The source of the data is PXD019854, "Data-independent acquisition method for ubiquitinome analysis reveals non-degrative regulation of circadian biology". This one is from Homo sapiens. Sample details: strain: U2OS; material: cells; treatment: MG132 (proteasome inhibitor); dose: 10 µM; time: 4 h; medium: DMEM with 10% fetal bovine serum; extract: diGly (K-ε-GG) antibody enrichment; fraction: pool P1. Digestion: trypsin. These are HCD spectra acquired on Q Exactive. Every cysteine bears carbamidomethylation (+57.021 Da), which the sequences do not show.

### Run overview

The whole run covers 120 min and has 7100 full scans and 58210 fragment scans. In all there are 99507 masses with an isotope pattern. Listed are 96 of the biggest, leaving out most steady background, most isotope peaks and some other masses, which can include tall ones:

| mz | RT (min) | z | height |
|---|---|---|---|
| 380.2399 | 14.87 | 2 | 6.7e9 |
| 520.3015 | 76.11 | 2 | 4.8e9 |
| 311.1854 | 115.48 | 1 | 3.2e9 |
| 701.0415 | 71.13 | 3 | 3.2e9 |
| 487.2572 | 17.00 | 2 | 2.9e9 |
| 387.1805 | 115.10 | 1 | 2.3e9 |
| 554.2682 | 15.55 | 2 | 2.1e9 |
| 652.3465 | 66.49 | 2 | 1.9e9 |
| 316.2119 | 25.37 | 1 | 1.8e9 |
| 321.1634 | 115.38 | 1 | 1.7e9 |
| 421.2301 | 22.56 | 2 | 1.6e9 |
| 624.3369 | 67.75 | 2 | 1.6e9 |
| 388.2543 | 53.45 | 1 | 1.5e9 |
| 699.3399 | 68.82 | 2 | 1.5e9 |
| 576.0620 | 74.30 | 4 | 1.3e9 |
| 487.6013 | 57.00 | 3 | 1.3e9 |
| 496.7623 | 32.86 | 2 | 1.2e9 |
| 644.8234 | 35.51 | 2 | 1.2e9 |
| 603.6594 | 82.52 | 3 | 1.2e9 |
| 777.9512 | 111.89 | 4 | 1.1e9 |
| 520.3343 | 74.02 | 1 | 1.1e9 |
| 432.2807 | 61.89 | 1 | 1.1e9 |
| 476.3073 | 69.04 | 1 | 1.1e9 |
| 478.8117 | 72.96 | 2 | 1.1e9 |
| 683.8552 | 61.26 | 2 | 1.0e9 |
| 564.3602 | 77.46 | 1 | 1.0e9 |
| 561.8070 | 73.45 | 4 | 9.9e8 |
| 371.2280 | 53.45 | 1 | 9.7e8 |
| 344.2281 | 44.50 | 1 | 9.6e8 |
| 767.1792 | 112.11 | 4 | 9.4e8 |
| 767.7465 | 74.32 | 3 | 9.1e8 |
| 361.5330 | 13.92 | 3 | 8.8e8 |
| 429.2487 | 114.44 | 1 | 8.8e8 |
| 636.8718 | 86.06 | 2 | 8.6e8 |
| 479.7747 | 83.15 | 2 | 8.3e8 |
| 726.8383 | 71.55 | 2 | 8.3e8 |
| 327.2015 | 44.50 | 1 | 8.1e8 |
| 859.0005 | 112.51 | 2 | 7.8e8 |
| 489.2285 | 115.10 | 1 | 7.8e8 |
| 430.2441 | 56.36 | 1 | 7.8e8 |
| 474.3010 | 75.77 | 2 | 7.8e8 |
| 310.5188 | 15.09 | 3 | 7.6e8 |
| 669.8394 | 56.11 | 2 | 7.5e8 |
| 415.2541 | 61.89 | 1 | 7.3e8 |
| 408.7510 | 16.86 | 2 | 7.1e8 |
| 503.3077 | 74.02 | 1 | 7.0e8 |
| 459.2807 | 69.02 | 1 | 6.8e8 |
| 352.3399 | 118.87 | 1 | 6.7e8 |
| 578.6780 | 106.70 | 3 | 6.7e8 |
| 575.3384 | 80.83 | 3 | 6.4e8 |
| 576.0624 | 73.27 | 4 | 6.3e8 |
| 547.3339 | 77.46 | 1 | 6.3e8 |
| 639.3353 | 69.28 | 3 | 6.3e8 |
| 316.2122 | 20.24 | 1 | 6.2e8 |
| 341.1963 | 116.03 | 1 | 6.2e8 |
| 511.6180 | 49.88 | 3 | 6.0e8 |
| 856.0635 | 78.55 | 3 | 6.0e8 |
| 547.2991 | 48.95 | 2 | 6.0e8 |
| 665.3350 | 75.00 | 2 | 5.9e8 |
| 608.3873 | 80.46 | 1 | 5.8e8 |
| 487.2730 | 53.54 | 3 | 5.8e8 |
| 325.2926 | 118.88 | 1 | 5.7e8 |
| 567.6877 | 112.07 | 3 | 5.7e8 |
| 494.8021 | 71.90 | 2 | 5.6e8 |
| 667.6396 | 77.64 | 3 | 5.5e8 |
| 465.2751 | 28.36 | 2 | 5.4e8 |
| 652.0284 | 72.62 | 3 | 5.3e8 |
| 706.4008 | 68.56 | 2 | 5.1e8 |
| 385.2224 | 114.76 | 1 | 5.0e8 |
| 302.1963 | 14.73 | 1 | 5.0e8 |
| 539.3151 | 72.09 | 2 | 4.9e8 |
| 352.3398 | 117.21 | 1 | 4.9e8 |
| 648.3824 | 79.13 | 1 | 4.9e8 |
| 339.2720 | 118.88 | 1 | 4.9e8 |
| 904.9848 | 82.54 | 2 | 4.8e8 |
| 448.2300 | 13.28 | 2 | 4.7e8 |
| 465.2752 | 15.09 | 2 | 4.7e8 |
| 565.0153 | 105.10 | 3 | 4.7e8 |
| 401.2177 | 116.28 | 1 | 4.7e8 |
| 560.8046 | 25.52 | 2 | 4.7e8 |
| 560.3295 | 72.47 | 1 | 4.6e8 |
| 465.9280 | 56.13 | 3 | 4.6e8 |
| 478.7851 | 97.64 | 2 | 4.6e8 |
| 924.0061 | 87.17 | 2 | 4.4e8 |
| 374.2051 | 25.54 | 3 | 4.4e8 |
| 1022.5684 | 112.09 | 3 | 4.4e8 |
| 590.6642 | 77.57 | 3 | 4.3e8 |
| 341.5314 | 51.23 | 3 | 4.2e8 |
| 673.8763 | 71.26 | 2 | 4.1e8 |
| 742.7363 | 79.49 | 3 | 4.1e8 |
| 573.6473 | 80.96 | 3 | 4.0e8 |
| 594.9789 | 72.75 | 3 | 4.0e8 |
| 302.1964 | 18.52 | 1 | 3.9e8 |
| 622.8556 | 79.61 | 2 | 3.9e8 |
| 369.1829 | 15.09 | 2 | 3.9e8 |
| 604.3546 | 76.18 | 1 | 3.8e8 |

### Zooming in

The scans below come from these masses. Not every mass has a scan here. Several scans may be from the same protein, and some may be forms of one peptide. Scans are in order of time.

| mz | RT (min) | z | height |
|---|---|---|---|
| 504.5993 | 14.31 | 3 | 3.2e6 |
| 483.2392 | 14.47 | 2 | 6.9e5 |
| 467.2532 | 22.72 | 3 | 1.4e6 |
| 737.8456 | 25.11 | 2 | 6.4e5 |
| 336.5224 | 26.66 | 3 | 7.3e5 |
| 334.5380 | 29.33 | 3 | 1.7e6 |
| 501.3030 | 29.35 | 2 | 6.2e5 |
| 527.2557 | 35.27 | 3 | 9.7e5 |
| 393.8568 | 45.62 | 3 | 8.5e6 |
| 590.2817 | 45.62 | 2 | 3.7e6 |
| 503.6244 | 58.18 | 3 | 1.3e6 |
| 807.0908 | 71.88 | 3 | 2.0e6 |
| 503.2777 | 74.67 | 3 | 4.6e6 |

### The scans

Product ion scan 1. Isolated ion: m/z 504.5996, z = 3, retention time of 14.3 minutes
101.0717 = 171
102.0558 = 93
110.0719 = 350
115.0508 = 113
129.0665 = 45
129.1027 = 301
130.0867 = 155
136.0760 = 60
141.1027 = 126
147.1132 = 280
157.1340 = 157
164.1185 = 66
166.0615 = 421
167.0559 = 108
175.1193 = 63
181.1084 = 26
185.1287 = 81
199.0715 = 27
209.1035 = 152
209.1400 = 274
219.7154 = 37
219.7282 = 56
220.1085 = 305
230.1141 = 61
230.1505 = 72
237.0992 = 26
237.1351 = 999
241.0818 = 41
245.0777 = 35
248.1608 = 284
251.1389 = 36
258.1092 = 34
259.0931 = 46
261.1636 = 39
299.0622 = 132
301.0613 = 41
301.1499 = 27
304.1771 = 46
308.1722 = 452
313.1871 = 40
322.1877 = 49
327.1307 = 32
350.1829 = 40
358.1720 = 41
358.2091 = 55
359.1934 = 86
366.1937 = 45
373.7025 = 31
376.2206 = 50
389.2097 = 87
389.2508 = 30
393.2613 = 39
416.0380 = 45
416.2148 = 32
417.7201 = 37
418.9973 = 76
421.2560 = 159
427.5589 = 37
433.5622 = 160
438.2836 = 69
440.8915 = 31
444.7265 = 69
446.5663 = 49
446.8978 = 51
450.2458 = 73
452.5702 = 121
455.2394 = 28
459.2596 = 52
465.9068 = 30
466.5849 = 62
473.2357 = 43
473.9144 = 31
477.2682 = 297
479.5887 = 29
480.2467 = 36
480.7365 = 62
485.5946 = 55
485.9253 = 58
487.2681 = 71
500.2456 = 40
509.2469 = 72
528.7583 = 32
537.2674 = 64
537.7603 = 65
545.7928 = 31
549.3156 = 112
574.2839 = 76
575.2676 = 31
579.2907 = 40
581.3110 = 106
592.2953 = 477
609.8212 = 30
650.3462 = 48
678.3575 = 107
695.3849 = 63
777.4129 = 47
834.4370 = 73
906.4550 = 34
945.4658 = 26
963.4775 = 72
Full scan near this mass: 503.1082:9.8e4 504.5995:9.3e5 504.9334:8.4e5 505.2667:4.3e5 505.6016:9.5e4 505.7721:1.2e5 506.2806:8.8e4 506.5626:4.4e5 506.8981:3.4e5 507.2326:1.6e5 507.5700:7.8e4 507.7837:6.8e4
Ranked matches:
1. VHALQEK(gg)DTQTK	99%
Annotated peaks: 147.1132 y1, 248.1608 y2, 376.2206 y3, 477.2682 y4, 592.2953 y5, 834.4370 y6, 417.7201 y6(2+), 963.4775 y7, 237.1351 b2, 308.1722 b3, 421.2560 b4, 549.3156 b5, 678.3575 b6, 129.1027 y1-H2O, 130.0867 y1-NH3, 230.1505 y2-H2O, 358.2091 y3-H2O, 359.1934 y3-NH3, 459.2596 y4-H2O, 574.2839 y5-H2O, 575.2676 y5-NH3, 945.4658 y7-H2O, 473.2357 y7-H2O(2+), 537.2674 y8-H2O(2+), 537.7603 y8-NH3(2+), 209.1400 a2, 393.2613 a4, 157.1340 internal AL-CO, 181.1084 internal HA-CO, 185.1287 internal AL, 209.1035 internal HA, 230.1141 internal TQ, 258.1092 internal QE, 313.1871 internal ALQ, 322.1877 internal HAL, 358.1720 internal K(gg)D, 450.2458 internal HALQ, 500.2456 internal QEK(gg), 101.0717 Q immonium, 102.0558 E immonium, 110.0719 H immonium

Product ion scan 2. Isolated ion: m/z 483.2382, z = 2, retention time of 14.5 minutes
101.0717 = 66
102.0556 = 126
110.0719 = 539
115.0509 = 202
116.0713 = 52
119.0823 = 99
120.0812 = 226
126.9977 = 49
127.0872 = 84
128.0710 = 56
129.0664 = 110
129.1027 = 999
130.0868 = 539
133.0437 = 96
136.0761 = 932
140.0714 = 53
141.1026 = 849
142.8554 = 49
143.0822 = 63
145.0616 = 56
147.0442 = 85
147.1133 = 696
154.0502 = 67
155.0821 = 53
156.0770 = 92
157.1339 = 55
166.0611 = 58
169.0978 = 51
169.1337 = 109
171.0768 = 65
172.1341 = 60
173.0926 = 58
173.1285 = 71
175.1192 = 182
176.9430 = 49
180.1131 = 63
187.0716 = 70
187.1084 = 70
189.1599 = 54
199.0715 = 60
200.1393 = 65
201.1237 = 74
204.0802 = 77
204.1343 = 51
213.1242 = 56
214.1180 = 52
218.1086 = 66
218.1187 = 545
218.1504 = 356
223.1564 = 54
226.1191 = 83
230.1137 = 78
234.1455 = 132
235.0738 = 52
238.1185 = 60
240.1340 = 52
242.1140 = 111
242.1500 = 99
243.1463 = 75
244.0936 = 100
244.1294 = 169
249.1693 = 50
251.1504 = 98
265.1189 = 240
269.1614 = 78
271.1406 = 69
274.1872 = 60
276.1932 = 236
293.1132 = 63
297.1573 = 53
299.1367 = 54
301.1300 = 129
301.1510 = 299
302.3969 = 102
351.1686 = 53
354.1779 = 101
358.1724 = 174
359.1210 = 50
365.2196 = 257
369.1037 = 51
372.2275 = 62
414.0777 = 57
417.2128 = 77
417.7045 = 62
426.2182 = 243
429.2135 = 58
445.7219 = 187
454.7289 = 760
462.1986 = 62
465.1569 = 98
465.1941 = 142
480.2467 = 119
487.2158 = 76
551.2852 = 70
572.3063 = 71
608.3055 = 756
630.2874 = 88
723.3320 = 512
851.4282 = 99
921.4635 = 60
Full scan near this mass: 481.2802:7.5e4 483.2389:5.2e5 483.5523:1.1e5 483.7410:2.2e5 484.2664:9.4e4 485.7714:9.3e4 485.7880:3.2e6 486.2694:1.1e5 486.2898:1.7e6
Ranked matches:
1. K(gg)DGADFAK	99%
Annotated peaks: 147.1133 y1, 218.1504 y2, 365.2196 y3, 480.2467 y4, 551.2852 y5, 608.3055 y6, 723.3320 y7, 358.1724 b2, 301.1300 b5(2+), 129.1027 y1-H2O, 130.0868 y1-NH3, 200.1393 y2-H2O, 201.1237 y2-NH3, 244.0936 internal DGA, 359.1210 internal DGAD, 120.0812 F immonium

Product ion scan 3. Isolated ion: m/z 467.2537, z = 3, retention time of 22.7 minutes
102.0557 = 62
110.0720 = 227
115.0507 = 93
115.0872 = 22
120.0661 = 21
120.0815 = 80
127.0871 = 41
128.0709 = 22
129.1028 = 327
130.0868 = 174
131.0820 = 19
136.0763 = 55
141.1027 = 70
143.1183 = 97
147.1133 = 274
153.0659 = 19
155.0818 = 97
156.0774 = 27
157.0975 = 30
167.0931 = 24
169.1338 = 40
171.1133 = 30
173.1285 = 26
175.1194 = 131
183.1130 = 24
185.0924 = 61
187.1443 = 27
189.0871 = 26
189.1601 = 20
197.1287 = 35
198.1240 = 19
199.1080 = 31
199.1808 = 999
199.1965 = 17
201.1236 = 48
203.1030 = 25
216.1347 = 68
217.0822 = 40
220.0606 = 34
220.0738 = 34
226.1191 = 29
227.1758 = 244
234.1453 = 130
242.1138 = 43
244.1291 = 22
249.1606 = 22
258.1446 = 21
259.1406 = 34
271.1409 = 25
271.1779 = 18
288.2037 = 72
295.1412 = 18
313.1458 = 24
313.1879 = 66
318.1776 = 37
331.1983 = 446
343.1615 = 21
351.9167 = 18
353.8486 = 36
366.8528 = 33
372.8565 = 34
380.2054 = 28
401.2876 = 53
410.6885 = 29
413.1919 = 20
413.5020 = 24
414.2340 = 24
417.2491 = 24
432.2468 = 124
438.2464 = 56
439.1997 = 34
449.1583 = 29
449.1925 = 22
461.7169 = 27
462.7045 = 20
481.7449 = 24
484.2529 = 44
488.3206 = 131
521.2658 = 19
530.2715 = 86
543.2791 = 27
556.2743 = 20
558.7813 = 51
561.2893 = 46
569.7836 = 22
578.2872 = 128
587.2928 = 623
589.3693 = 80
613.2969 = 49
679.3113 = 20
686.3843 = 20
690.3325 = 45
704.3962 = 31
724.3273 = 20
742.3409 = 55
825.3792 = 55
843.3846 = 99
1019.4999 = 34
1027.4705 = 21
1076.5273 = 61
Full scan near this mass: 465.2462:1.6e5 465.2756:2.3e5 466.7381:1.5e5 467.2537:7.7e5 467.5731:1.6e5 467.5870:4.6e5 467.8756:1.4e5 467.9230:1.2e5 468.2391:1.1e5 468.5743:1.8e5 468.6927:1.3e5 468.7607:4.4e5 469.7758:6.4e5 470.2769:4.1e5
Ranked matches:
1. IIPGSK(gg)EETPSK	99%
Annotated peaks: 147.1133 y1, 234.1453 y2, 331.1983 y3, 432.2468 y4, 561.2893 y5, 690.3325 y6, 1019.4999 y8, 1076.5273 y9, 587.2928 y10(2+), 227.1758 b2, 129.1028 y1-H2O, 130.0868 y1-NH3, 216.1347 y2-H2O, 313.1879 y3-H2O, 157.0975 y3-H2O(2+), 414.2340 y4-H2O, 543.2791 y5-H2O, 578.2872 y10-H2O(2+), 199.1808 a2, 127.0871 internal PG-CO, 155.0818 internal PG, 171.1133 internal TP-CO, 185.0924 internal PS, 199.1080 internal TP, 242.1138 internal PGS, 484.2529 internal PGSK(gg), 613.2969 internal PGSK(gg)E, 742.3409 internal PGSK(gg)EE, 102.0557 E immonium

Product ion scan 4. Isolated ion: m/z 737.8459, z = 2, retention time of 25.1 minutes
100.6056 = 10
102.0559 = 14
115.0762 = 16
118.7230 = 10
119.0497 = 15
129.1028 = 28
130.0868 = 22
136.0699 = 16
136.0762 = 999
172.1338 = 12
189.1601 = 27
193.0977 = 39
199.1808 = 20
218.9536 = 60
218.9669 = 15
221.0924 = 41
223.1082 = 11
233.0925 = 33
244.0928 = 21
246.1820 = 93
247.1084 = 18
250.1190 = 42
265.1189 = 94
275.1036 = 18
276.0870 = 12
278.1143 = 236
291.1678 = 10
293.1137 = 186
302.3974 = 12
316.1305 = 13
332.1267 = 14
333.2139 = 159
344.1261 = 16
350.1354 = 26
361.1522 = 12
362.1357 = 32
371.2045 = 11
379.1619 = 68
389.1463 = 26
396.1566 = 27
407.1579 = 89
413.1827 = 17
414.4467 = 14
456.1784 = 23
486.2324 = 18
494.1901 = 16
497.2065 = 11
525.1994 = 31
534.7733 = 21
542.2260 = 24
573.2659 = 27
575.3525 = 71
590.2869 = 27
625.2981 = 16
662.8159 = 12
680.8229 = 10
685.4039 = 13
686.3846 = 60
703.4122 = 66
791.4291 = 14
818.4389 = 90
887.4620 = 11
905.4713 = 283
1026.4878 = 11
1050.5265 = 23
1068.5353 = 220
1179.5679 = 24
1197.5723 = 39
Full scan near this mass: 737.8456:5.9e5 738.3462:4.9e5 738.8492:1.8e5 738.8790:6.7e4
Ranked matches: unidentified

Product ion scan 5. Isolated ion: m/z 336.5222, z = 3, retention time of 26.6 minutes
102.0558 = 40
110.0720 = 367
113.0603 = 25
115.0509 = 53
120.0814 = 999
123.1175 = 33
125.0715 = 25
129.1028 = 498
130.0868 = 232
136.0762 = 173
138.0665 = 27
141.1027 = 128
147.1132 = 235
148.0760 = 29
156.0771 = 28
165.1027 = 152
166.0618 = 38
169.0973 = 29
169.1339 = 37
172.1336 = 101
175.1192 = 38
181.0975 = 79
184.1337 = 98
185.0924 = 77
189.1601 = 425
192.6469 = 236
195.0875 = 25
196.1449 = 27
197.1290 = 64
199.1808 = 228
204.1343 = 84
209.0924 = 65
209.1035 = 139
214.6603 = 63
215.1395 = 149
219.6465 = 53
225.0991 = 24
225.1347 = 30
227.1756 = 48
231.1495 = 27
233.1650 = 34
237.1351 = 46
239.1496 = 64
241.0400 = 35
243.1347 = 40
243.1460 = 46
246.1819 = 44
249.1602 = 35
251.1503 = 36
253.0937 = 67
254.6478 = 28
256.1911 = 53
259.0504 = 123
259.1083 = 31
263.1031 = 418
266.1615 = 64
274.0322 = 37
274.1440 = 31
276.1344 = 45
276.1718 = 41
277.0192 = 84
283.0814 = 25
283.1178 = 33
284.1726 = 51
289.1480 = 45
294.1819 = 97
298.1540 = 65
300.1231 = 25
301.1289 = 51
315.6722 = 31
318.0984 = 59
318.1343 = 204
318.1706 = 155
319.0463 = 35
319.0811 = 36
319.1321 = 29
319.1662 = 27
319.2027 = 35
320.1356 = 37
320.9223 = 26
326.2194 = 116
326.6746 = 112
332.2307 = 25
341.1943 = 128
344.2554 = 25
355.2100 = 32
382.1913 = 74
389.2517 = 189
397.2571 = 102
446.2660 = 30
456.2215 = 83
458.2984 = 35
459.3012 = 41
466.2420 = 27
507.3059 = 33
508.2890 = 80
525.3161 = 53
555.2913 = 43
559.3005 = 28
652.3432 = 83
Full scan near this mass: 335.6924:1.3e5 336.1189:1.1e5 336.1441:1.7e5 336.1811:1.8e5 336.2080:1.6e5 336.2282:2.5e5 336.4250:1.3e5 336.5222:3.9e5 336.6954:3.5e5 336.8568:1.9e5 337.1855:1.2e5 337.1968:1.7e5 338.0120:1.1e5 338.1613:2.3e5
Ranked matches:
1. LLEPVDHGK	95%
Annotated peaks: 147.1132 y1, 204.1343 y2, 341.1943 y3, 456.2215 y4, 555.2913 y5, 652.3432 y6, 326.6746 y6(2+), 227.1756 b2, 129.1028 y1-H2O, 130.0868 y1-NH3, 382.1913 y7-H2O(2+), 199.1808 a2, 102.0558 E immonium, 110.0720 H immonium

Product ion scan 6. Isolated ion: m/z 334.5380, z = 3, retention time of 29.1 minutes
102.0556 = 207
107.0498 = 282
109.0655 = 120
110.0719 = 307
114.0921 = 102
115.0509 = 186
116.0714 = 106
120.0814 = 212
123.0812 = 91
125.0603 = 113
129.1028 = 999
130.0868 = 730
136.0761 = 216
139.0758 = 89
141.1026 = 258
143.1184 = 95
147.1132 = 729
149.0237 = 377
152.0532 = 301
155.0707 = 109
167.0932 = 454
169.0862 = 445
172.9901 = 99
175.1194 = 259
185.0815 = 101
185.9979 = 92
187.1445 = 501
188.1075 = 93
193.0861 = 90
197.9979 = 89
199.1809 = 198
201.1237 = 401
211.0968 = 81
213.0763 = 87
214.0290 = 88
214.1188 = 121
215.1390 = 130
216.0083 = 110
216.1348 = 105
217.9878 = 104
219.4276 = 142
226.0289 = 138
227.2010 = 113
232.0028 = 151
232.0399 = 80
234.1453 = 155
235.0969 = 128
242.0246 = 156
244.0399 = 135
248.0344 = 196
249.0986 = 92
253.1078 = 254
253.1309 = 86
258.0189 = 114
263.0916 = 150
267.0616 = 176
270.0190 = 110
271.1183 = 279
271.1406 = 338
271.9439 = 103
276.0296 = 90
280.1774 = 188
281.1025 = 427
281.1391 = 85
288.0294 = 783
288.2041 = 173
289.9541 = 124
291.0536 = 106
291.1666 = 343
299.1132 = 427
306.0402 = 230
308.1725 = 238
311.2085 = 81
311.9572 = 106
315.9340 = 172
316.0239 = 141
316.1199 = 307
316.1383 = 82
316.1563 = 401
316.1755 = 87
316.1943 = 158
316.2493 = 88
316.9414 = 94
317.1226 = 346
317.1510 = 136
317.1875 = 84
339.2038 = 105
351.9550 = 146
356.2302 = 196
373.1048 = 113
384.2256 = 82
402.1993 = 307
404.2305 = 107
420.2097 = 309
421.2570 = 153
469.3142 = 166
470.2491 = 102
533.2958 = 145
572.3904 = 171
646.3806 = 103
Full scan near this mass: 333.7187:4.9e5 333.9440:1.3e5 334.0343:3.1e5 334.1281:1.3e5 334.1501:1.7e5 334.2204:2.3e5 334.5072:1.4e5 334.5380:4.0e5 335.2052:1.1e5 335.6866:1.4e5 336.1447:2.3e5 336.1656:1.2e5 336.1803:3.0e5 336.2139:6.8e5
Ranked matches:
1. IK(gg)LIEGSK	99%
Annotated peaks: 147.1132 y1, 234.1453 y2, 291.1666 y3, 420.2097 y4, 533.2958 y5, 646.3806 y6, 356.2302 b2, 469.3142 b3, 129.1028 y1-H2O, 130.0868 y1-NH3, 216.1348 y2-H2O, 402.1993 y4-H2O, 339.2038 b2-NH3, 102.0556 E immonium

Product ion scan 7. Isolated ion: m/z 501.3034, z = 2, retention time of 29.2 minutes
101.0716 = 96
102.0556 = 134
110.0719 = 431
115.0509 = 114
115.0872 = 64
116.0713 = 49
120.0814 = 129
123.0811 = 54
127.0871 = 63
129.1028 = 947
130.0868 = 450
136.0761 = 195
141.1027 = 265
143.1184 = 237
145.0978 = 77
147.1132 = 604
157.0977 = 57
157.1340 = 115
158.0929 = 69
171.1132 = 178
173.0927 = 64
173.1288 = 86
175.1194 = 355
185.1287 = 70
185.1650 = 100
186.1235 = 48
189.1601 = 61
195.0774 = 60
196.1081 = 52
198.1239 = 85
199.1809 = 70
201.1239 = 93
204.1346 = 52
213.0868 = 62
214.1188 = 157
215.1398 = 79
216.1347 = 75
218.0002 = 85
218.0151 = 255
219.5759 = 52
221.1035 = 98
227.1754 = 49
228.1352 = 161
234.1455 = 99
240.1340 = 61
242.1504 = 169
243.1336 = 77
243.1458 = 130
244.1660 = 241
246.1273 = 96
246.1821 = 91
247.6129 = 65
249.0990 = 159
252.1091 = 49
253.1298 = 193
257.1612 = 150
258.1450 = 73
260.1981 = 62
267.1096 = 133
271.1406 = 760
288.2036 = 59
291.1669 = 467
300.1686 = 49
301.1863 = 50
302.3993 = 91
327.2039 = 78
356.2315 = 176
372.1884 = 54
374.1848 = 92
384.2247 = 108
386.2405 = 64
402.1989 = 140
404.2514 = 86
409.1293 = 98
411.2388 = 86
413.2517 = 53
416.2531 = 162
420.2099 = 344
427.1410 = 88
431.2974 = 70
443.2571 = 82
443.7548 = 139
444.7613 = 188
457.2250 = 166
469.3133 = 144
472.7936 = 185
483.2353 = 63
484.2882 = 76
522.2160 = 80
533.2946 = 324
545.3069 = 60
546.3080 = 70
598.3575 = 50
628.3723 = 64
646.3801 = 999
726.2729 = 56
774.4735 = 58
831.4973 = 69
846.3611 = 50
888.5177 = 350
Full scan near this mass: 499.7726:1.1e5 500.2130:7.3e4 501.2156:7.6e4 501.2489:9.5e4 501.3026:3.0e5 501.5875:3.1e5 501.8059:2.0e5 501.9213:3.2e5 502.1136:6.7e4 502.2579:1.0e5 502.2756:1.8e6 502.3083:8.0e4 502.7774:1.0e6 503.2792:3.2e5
The same neutral mass as scan 6, in a different charge state and at about the same time. Recurring here: scan 6's b2, b3, y1, y2, y3, y4, y5 and y6.
Ranked matches:
1. IK(gg)LIEGSK	99%
Annotated peaks: 147.1132 y1, 234.1455 y2, 291.1669 y3, 420.2099 y4, 533.2946 y5, 646.3801 y6, 888.5177 y7, 444.7613 y7(2+), 356.2315 b2, 469.3133 b3, 129.1028 y1-H2O, 130.0868 y1-NH3, 216.1347 y2-H2O, 402.1989 y4-H2O, 258.1450 y5-H2O(2+), 628.3723 y6-H2O, 598.3575 internal K(gg)LIE, 102.0556 E immonium

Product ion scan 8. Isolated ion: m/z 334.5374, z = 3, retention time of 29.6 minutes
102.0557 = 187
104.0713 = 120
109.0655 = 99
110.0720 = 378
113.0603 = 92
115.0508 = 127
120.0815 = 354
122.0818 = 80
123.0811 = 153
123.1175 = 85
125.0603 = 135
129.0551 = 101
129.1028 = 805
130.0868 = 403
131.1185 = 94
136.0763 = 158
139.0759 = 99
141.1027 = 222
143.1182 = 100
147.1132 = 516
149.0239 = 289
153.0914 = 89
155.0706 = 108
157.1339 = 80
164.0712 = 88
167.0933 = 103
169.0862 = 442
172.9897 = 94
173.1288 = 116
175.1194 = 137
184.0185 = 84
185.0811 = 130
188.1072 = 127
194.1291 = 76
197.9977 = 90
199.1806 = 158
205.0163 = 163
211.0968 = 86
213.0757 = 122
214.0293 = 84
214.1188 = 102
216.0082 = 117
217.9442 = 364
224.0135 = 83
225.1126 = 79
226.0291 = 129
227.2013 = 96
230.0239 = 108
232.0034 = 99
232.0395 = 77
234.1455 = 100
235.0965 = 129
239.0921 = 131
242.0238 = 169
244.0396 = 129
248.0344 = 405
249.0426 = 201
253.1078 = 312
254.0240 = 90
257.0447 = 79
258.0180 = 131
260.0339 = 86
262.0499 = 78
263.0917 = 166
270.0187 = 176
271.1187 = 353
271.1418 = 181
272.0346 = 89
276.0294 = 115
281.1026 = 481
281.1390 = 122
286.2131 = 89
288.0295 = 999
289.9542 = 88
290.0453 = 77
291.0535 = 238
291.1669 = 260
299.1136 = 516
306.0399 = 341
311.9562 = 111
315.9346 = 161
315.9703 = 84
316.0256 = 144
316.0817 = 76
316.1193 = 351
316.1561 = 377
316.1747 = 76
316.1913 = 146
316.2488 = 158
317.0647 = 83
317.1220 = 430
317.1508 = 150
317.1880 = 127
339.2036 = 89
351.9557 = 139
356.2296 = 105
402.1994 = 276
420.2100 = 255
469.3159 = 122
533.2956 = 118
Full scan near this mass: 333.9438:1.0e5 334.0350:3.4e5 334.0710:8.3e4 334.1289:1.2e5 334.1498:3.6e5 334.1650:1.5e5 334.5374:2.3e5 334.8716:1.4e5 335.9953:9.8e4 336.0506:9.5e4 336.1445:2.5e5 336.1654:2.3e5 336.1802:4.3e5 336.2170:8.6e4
The same precursor as scan 6. Recurring here: that scan's b2, b3, y1, y2, y3, y4 and y5.
Ranked matches:
1. IK(gg)LIEGSK	90%
Annotated peaks: 147.1132 y1, 234.1455 y2, 291.1669 y3, 420.2100 y4, 533.2956 y5, 356.2296 b2, 469.3159 b3, 129.1028 y1-H2O, 130.0868 y1-NH3, 402.1994 y4-H2O, 339.2036 b2-NH3, 102.0557 E immonium

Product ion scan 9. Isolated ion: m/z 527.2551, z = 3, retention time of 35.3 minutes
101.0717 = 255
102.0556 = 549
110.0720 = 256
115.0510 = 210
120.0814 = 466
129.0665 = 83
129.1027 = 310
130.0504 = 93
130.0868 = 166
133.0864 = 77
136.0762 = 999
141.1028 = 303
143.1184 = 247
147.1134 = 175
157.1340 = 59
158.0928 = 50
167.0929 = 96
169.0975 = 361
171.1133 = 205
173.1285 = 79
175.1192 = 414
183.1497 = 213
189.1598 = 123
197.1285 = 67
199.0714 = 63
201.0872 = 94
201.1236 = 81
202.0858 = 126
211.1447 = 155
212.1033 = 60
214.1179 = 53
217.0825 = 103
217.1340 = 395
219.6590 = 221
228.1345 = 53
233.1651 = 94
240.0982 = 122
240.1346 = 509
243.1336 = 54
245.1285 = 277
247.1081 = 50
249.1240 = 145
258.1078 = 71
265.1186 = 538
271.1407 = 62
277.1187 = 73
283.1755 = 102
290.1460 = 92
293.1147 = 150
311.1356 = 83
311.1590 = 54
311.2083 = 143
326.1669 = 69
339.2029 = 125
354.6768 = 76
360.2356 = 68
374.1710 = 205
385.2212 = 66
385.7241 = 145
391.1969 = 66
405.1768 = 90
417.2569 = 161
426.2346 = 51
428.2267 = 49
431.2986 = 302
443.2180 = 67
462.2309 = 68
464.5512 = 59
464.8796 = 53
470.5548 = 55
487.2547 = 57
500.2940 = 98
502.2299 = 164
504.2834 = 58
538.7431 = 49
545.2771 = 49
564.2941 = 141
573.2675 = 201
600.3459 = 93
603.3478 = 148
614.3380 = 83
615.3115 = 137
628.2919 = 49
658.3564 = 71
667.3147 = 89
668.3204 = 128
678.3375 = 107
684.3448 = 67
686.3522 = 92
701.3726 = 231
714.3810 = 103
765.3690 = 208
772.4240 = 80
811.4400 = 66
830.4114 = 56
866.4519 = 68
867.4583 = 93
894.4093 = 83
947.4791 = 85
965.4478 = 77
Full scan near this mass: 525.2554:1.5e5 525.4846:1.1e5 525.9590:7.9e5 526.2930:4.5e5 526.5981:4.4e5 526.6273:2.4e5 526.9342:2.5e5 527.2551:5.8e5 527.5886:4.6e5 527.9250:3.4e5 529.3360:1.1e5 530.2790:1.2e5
Ranked matches:
1. LPFEQAESNM(ox)K(gg)R	99%
Annotated peaks: 175.1192 y1, 417.2569 y2, 564.2941 y3, 678.3375 y4, 765.3690 y5, 894.4093 y6, 965.4478 y7, 211.1447 b2, 487.2547 b4, 615.3115 b5, 686.3522 b6, 158.0928 y1-NH3, 500.2940 y3-CH4SO, 614.3380 y4-CH4SO, 701.3726 y5-CH4SO, 830.4114 y6-CH4SO, 538.7431 y8-NH3(2+), 183.1497 a2, 658.3564 a6, 101.0717 Q immonium, 102.0556 E immonium, 120.0814 F immonium

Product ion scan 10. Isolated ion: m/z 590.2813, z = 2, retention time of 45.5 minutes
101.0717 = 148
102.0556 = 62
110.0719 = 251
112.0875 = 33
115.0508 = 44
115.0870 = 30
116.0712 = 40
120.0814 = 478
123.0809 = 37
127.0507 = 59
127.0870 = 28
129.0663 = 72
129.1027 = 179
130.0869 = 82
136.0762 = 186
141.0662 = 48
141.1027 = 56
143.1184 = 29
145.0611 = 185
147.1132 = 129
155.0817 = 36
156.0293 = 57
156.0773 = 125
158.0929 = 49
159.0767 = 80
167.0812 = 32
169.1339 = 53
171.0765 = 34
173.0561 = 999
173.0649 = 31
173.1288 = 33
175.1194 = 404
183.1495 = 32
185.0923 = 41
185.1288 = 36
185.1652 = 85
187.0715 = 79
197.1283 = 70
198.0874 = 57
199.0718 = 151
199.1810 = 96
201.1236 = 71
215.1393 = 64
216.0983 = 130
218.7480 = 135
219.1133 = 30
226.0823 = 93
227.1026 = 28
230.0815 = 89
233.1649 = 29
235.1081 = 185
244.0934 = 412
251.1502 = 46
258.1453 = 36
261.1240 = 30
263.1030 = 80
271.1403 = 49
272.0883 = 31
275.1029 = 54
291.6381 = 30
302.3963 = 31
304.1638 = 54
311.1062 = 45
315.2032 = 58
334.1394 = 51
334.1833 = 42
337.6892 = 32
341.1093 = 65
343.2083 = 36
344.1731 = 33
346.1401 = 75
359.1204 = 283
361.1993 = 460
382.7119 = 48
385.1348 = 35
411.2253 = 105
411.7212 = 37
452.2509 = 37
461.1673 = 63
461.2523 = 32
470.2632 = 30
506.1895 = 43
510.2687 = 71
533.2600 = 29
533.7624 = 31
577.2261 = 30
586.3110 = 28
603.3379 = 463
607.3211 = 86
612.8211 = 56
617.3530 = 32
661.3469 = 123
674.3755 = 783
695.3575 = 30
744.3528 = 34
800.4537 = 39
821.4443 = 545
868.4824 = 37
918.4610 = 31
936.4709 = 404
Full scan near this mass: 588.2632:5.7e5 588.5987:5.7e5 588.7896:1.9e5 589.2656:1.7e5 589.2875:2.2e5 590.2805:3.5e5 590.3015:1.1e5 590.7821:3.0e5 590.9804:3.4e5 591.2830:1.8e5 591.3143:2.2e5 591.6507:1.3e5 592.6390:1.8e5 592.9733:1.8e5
Ranked matches:
1. DGADFAK(gg)WR	99%
Annotated peaks: 175.1194 y1, 361.1993 y2, 603.3379 y3, 674.3755 y4, 337.6892 y4(2+), 821.4443 y5, 411.2253 y5(2+), 936.4709 y6, 173.0561 b2, 244.0934 b3, 359.1204 b4, 506.1895 b5, 577.2261 b6, 158.0929 y1-NH3, 344.1731 y2-NH3, 586.3110 y3-NH3, 918.4610 y6-H2O, 226.0823 b3-H2O, 341.1093 b4-H2O, 145.0611 a2, 216.0983 a3, 101.0717 internal GA-CO, 129.0663 internal GA, 159.0767 internal AD-CO, 187.0715 internal AD, 219.1133 internal FA, 235.1081 internal DF-CO, 263.1030 internal DF, 334.1394 internal ADF, 461.2523 internal FAK(gg), 112.0875 R-NH3 immonium, 120.0814 F immonium

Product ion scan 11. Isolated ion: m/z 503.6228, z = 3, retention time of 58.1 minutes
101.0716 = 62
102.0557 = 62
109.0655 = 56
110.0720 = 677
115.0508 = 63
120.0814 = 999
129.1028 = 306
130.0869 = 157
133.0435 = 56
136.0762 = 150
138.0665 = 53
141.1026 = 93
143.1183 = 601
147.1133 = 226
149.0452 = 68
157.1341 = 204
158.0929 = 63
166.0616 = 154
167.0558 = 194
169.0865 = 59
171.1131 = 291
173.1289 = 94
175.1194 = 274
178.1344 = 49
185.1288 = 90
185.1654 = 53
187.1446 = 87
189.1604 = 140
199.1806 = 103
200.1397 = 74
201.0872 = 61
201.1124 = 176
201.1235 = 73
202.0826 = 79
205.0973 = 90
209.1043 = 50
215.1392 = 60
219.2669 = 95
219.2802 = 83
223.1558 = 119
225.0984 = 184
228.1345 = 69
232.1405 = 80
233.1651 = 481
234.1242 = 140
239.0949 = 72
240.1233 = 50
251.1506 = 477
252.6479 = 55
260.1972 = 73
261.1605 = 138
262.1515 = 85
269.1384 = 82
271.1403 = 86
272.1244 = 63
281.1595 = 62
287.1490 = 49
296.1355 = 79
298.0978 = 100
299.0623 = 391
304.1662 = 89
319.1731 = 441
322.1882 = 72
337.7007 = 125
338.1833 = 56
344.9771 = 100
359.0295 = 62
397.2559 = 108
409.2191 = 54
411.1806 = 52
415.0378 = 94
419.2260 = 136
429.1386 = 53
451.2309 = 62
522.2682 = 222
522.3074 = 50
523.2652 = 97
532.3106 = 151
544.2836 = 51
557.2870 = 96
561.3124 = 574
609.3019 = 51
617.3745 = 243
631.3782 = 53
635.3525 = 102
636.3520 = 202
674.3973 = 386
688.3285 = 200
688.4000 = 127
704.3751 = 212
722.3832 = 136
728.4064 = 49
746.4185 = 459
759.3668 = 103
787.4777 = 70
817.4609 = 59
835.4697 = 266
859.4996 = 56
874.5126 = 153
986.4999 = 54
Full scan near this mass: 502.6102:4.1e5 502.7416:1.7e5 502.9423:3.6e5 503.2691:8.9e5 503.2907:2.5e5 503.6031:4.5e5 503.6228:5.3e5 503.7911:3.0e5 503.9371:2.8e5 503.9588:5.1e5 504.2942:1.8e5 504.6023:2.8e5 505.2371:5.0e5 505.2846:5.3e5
Ranked matches:
1. LHAEAISLLK(gg)SGR	99%
Annotated peaks: 175.1194 y1, 232.1405 y2, 319.1731 y3, 561.3124 y4, 281.1595 y4(2+), 674.3973 y5, 337.7007 y5(2+), 787.4777 y6, 874.5126 y7, 251.1506 b2, 322.1882 b3, 451.2309 b4, 522.2682 b5, 635.3525 b6, 722.3832 b7, 835.4697 b8, 158.0929 y1-NH3, 544.2836 y4-NH3, 704.3751 b7-H2O, 817.4609 b8-H2O, 223.1558 a2, 272.1244 internal AEA, 102.0557 E immonium, 110.0720 H immonium
Probable second peptide in the scan: LASHLNLAMCHLK [z=3] - 147.1133 y1, 185.1288 b2, 260.1972 y2, 397.2559 y3, 409.2191 b4, 522.3074 b5, 557.2870 y4, 636.3520 b6, 688.3285 y5, 759.3668 y6, 986.4999 y8

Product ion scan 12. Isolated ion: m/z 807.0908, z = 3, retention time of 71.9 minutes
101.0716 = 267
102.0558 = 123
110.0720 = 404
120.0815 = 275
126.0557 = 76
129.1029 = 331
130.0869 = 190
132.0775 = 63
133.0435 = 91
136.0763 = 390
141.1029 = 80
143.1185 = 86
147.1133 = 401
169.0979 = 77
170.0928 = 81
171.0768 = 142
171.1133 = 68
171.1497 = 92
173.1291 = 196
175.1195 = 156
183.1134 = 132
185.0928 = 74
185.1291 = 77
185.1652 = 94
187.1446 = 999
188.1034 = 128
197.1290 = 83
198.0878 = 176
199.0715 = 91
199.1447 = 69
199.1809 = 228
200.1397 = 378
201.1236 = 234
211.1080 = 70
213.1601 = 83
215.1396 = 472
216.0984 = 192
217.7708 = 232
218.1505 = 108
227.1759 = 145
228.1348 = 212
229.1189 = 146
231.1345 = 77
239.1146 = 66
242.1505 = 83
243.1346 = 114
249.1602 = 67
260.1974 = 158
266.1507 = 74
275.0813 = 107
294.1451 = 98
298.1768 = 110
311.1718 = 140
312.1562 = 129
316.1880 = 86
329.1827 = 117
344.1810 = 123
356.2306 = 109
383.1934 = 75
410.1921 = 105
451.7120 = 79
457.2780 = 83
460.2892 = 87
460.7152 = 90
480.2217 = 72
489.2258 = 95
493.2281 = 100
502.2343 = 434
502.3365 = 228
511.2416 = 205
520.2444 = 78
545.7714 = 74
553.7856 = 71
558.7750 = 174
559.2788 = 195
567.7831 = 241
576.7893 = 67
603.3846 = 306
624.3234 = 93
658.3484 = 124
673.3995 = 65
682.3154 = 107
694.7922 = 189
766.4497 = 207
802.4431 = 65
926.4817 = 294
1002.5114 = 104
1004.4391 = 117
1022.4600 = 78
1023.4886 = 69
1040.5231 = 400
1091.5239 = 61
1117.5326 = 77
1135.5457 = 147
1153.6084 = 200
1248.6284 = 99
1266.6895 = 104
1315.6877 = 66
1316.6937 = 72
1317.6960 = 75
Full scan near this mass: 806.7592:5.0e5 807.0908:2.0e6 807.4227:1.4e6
Ranked matches:
1. QSLANADHTTLLLNCYTK(gg)LK selected as M+1	99%
Annotated peaks: 147.1133 y1, 260.1974 y2, 502.3365 y3, 603.3846 y4, 766.4497 y5, 926.4817 y6, 1040.5231 y7, 1153.6084 y8, 1266.6895 y9, 216.0984 b2, 329.1827 b3, 520.2444 b10(2+), 576.7893 b11(2+), 129.1029 y1-H2O, 130.0869 y1-NH3, 1023.4886 y7-NH3, 198.0878 b2-H2O, 199.0715 b2-NH3, 311.1718 b3-H2O, 312.1562 b3-NH3, 383.1934 b4-NH3, 682.3154 b7-H2O, 410.1921 b8-H2O(2+), 460.7152 b9-H2O(2+), 1022.4600 b10-NH3, 511.2416 b10-H2O(2+), 1135.5457 b11-NH3, 567.7831 b11-H2O(2+), 1248.6284 b12-NH3, 624.3234 b12-H2O(2+), 101.0716 a1, 188.1034 a2, 298.1768 internal TTL-H2O, 316.1880 internal TTL, 457.2780 internal TK(gg)L, 110.0720 H immonium, 133.0435 C(cam) immonium, 136.0763 Y immonium

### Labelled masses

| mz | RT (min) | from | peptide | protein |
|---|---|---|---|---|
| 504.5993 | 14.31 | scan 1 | VHALQEK(gg)DTQTK | VPS11 |
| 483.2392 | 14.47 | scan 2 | K(gg)DGADFAK | ALDOA (or a close relative) |
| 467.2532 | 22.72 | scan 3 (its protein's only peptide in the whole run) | IIPGSK(gg)EETPSK | MPP7 (rests on one peptide) |
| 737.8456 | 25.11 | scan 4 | not assigned | - |
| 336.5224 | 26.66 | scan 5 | LLEPVDHGK | DDX46 |
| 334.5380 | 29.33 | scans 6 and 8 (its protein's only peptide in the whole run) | IK(gg)LIEGSK | SRSF5 (rests on one peptide) |
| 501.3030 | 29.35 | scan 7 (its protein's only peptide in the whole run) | IK(gg)LIEGSK | SRSF5 (rests on one peptide) |
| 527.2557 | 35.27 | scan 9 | LPFEQAESNM(ox)K(gg)R | VPS11 |
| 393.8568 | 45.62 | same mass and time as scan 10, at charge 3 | DGADFAK(gg)WR | ALDOA (or a close relative) |
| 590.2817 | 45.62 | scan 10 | DGADFAK(gg)WR | ALDOA (or a close relative) |
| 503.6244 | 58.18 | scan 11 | LHAEAISLLK(gg)SGR | VPS11 |
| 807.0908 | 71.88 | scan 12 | QSLANADHTTLLLNCYTK(gg)LK selected as M+1 | VPS11 |
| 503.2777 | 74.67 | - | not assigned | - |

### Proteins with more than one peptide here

- Scans 1, 9, 11 and 12: 4 peptides of Vacuolar protein sorting-associated protein 11 homolog (VPS11, Q9H270). These scans cover residues 349-360, 446-465, 536-547 and 646-658 of its 941 residues.
- Scans 2 and 10: 2 peptides of Fructose-bisphosphate aldolase A (ALDOA, P04075). These scans cover residues 140-149 of its 364 residues. Each could also come from a close relative.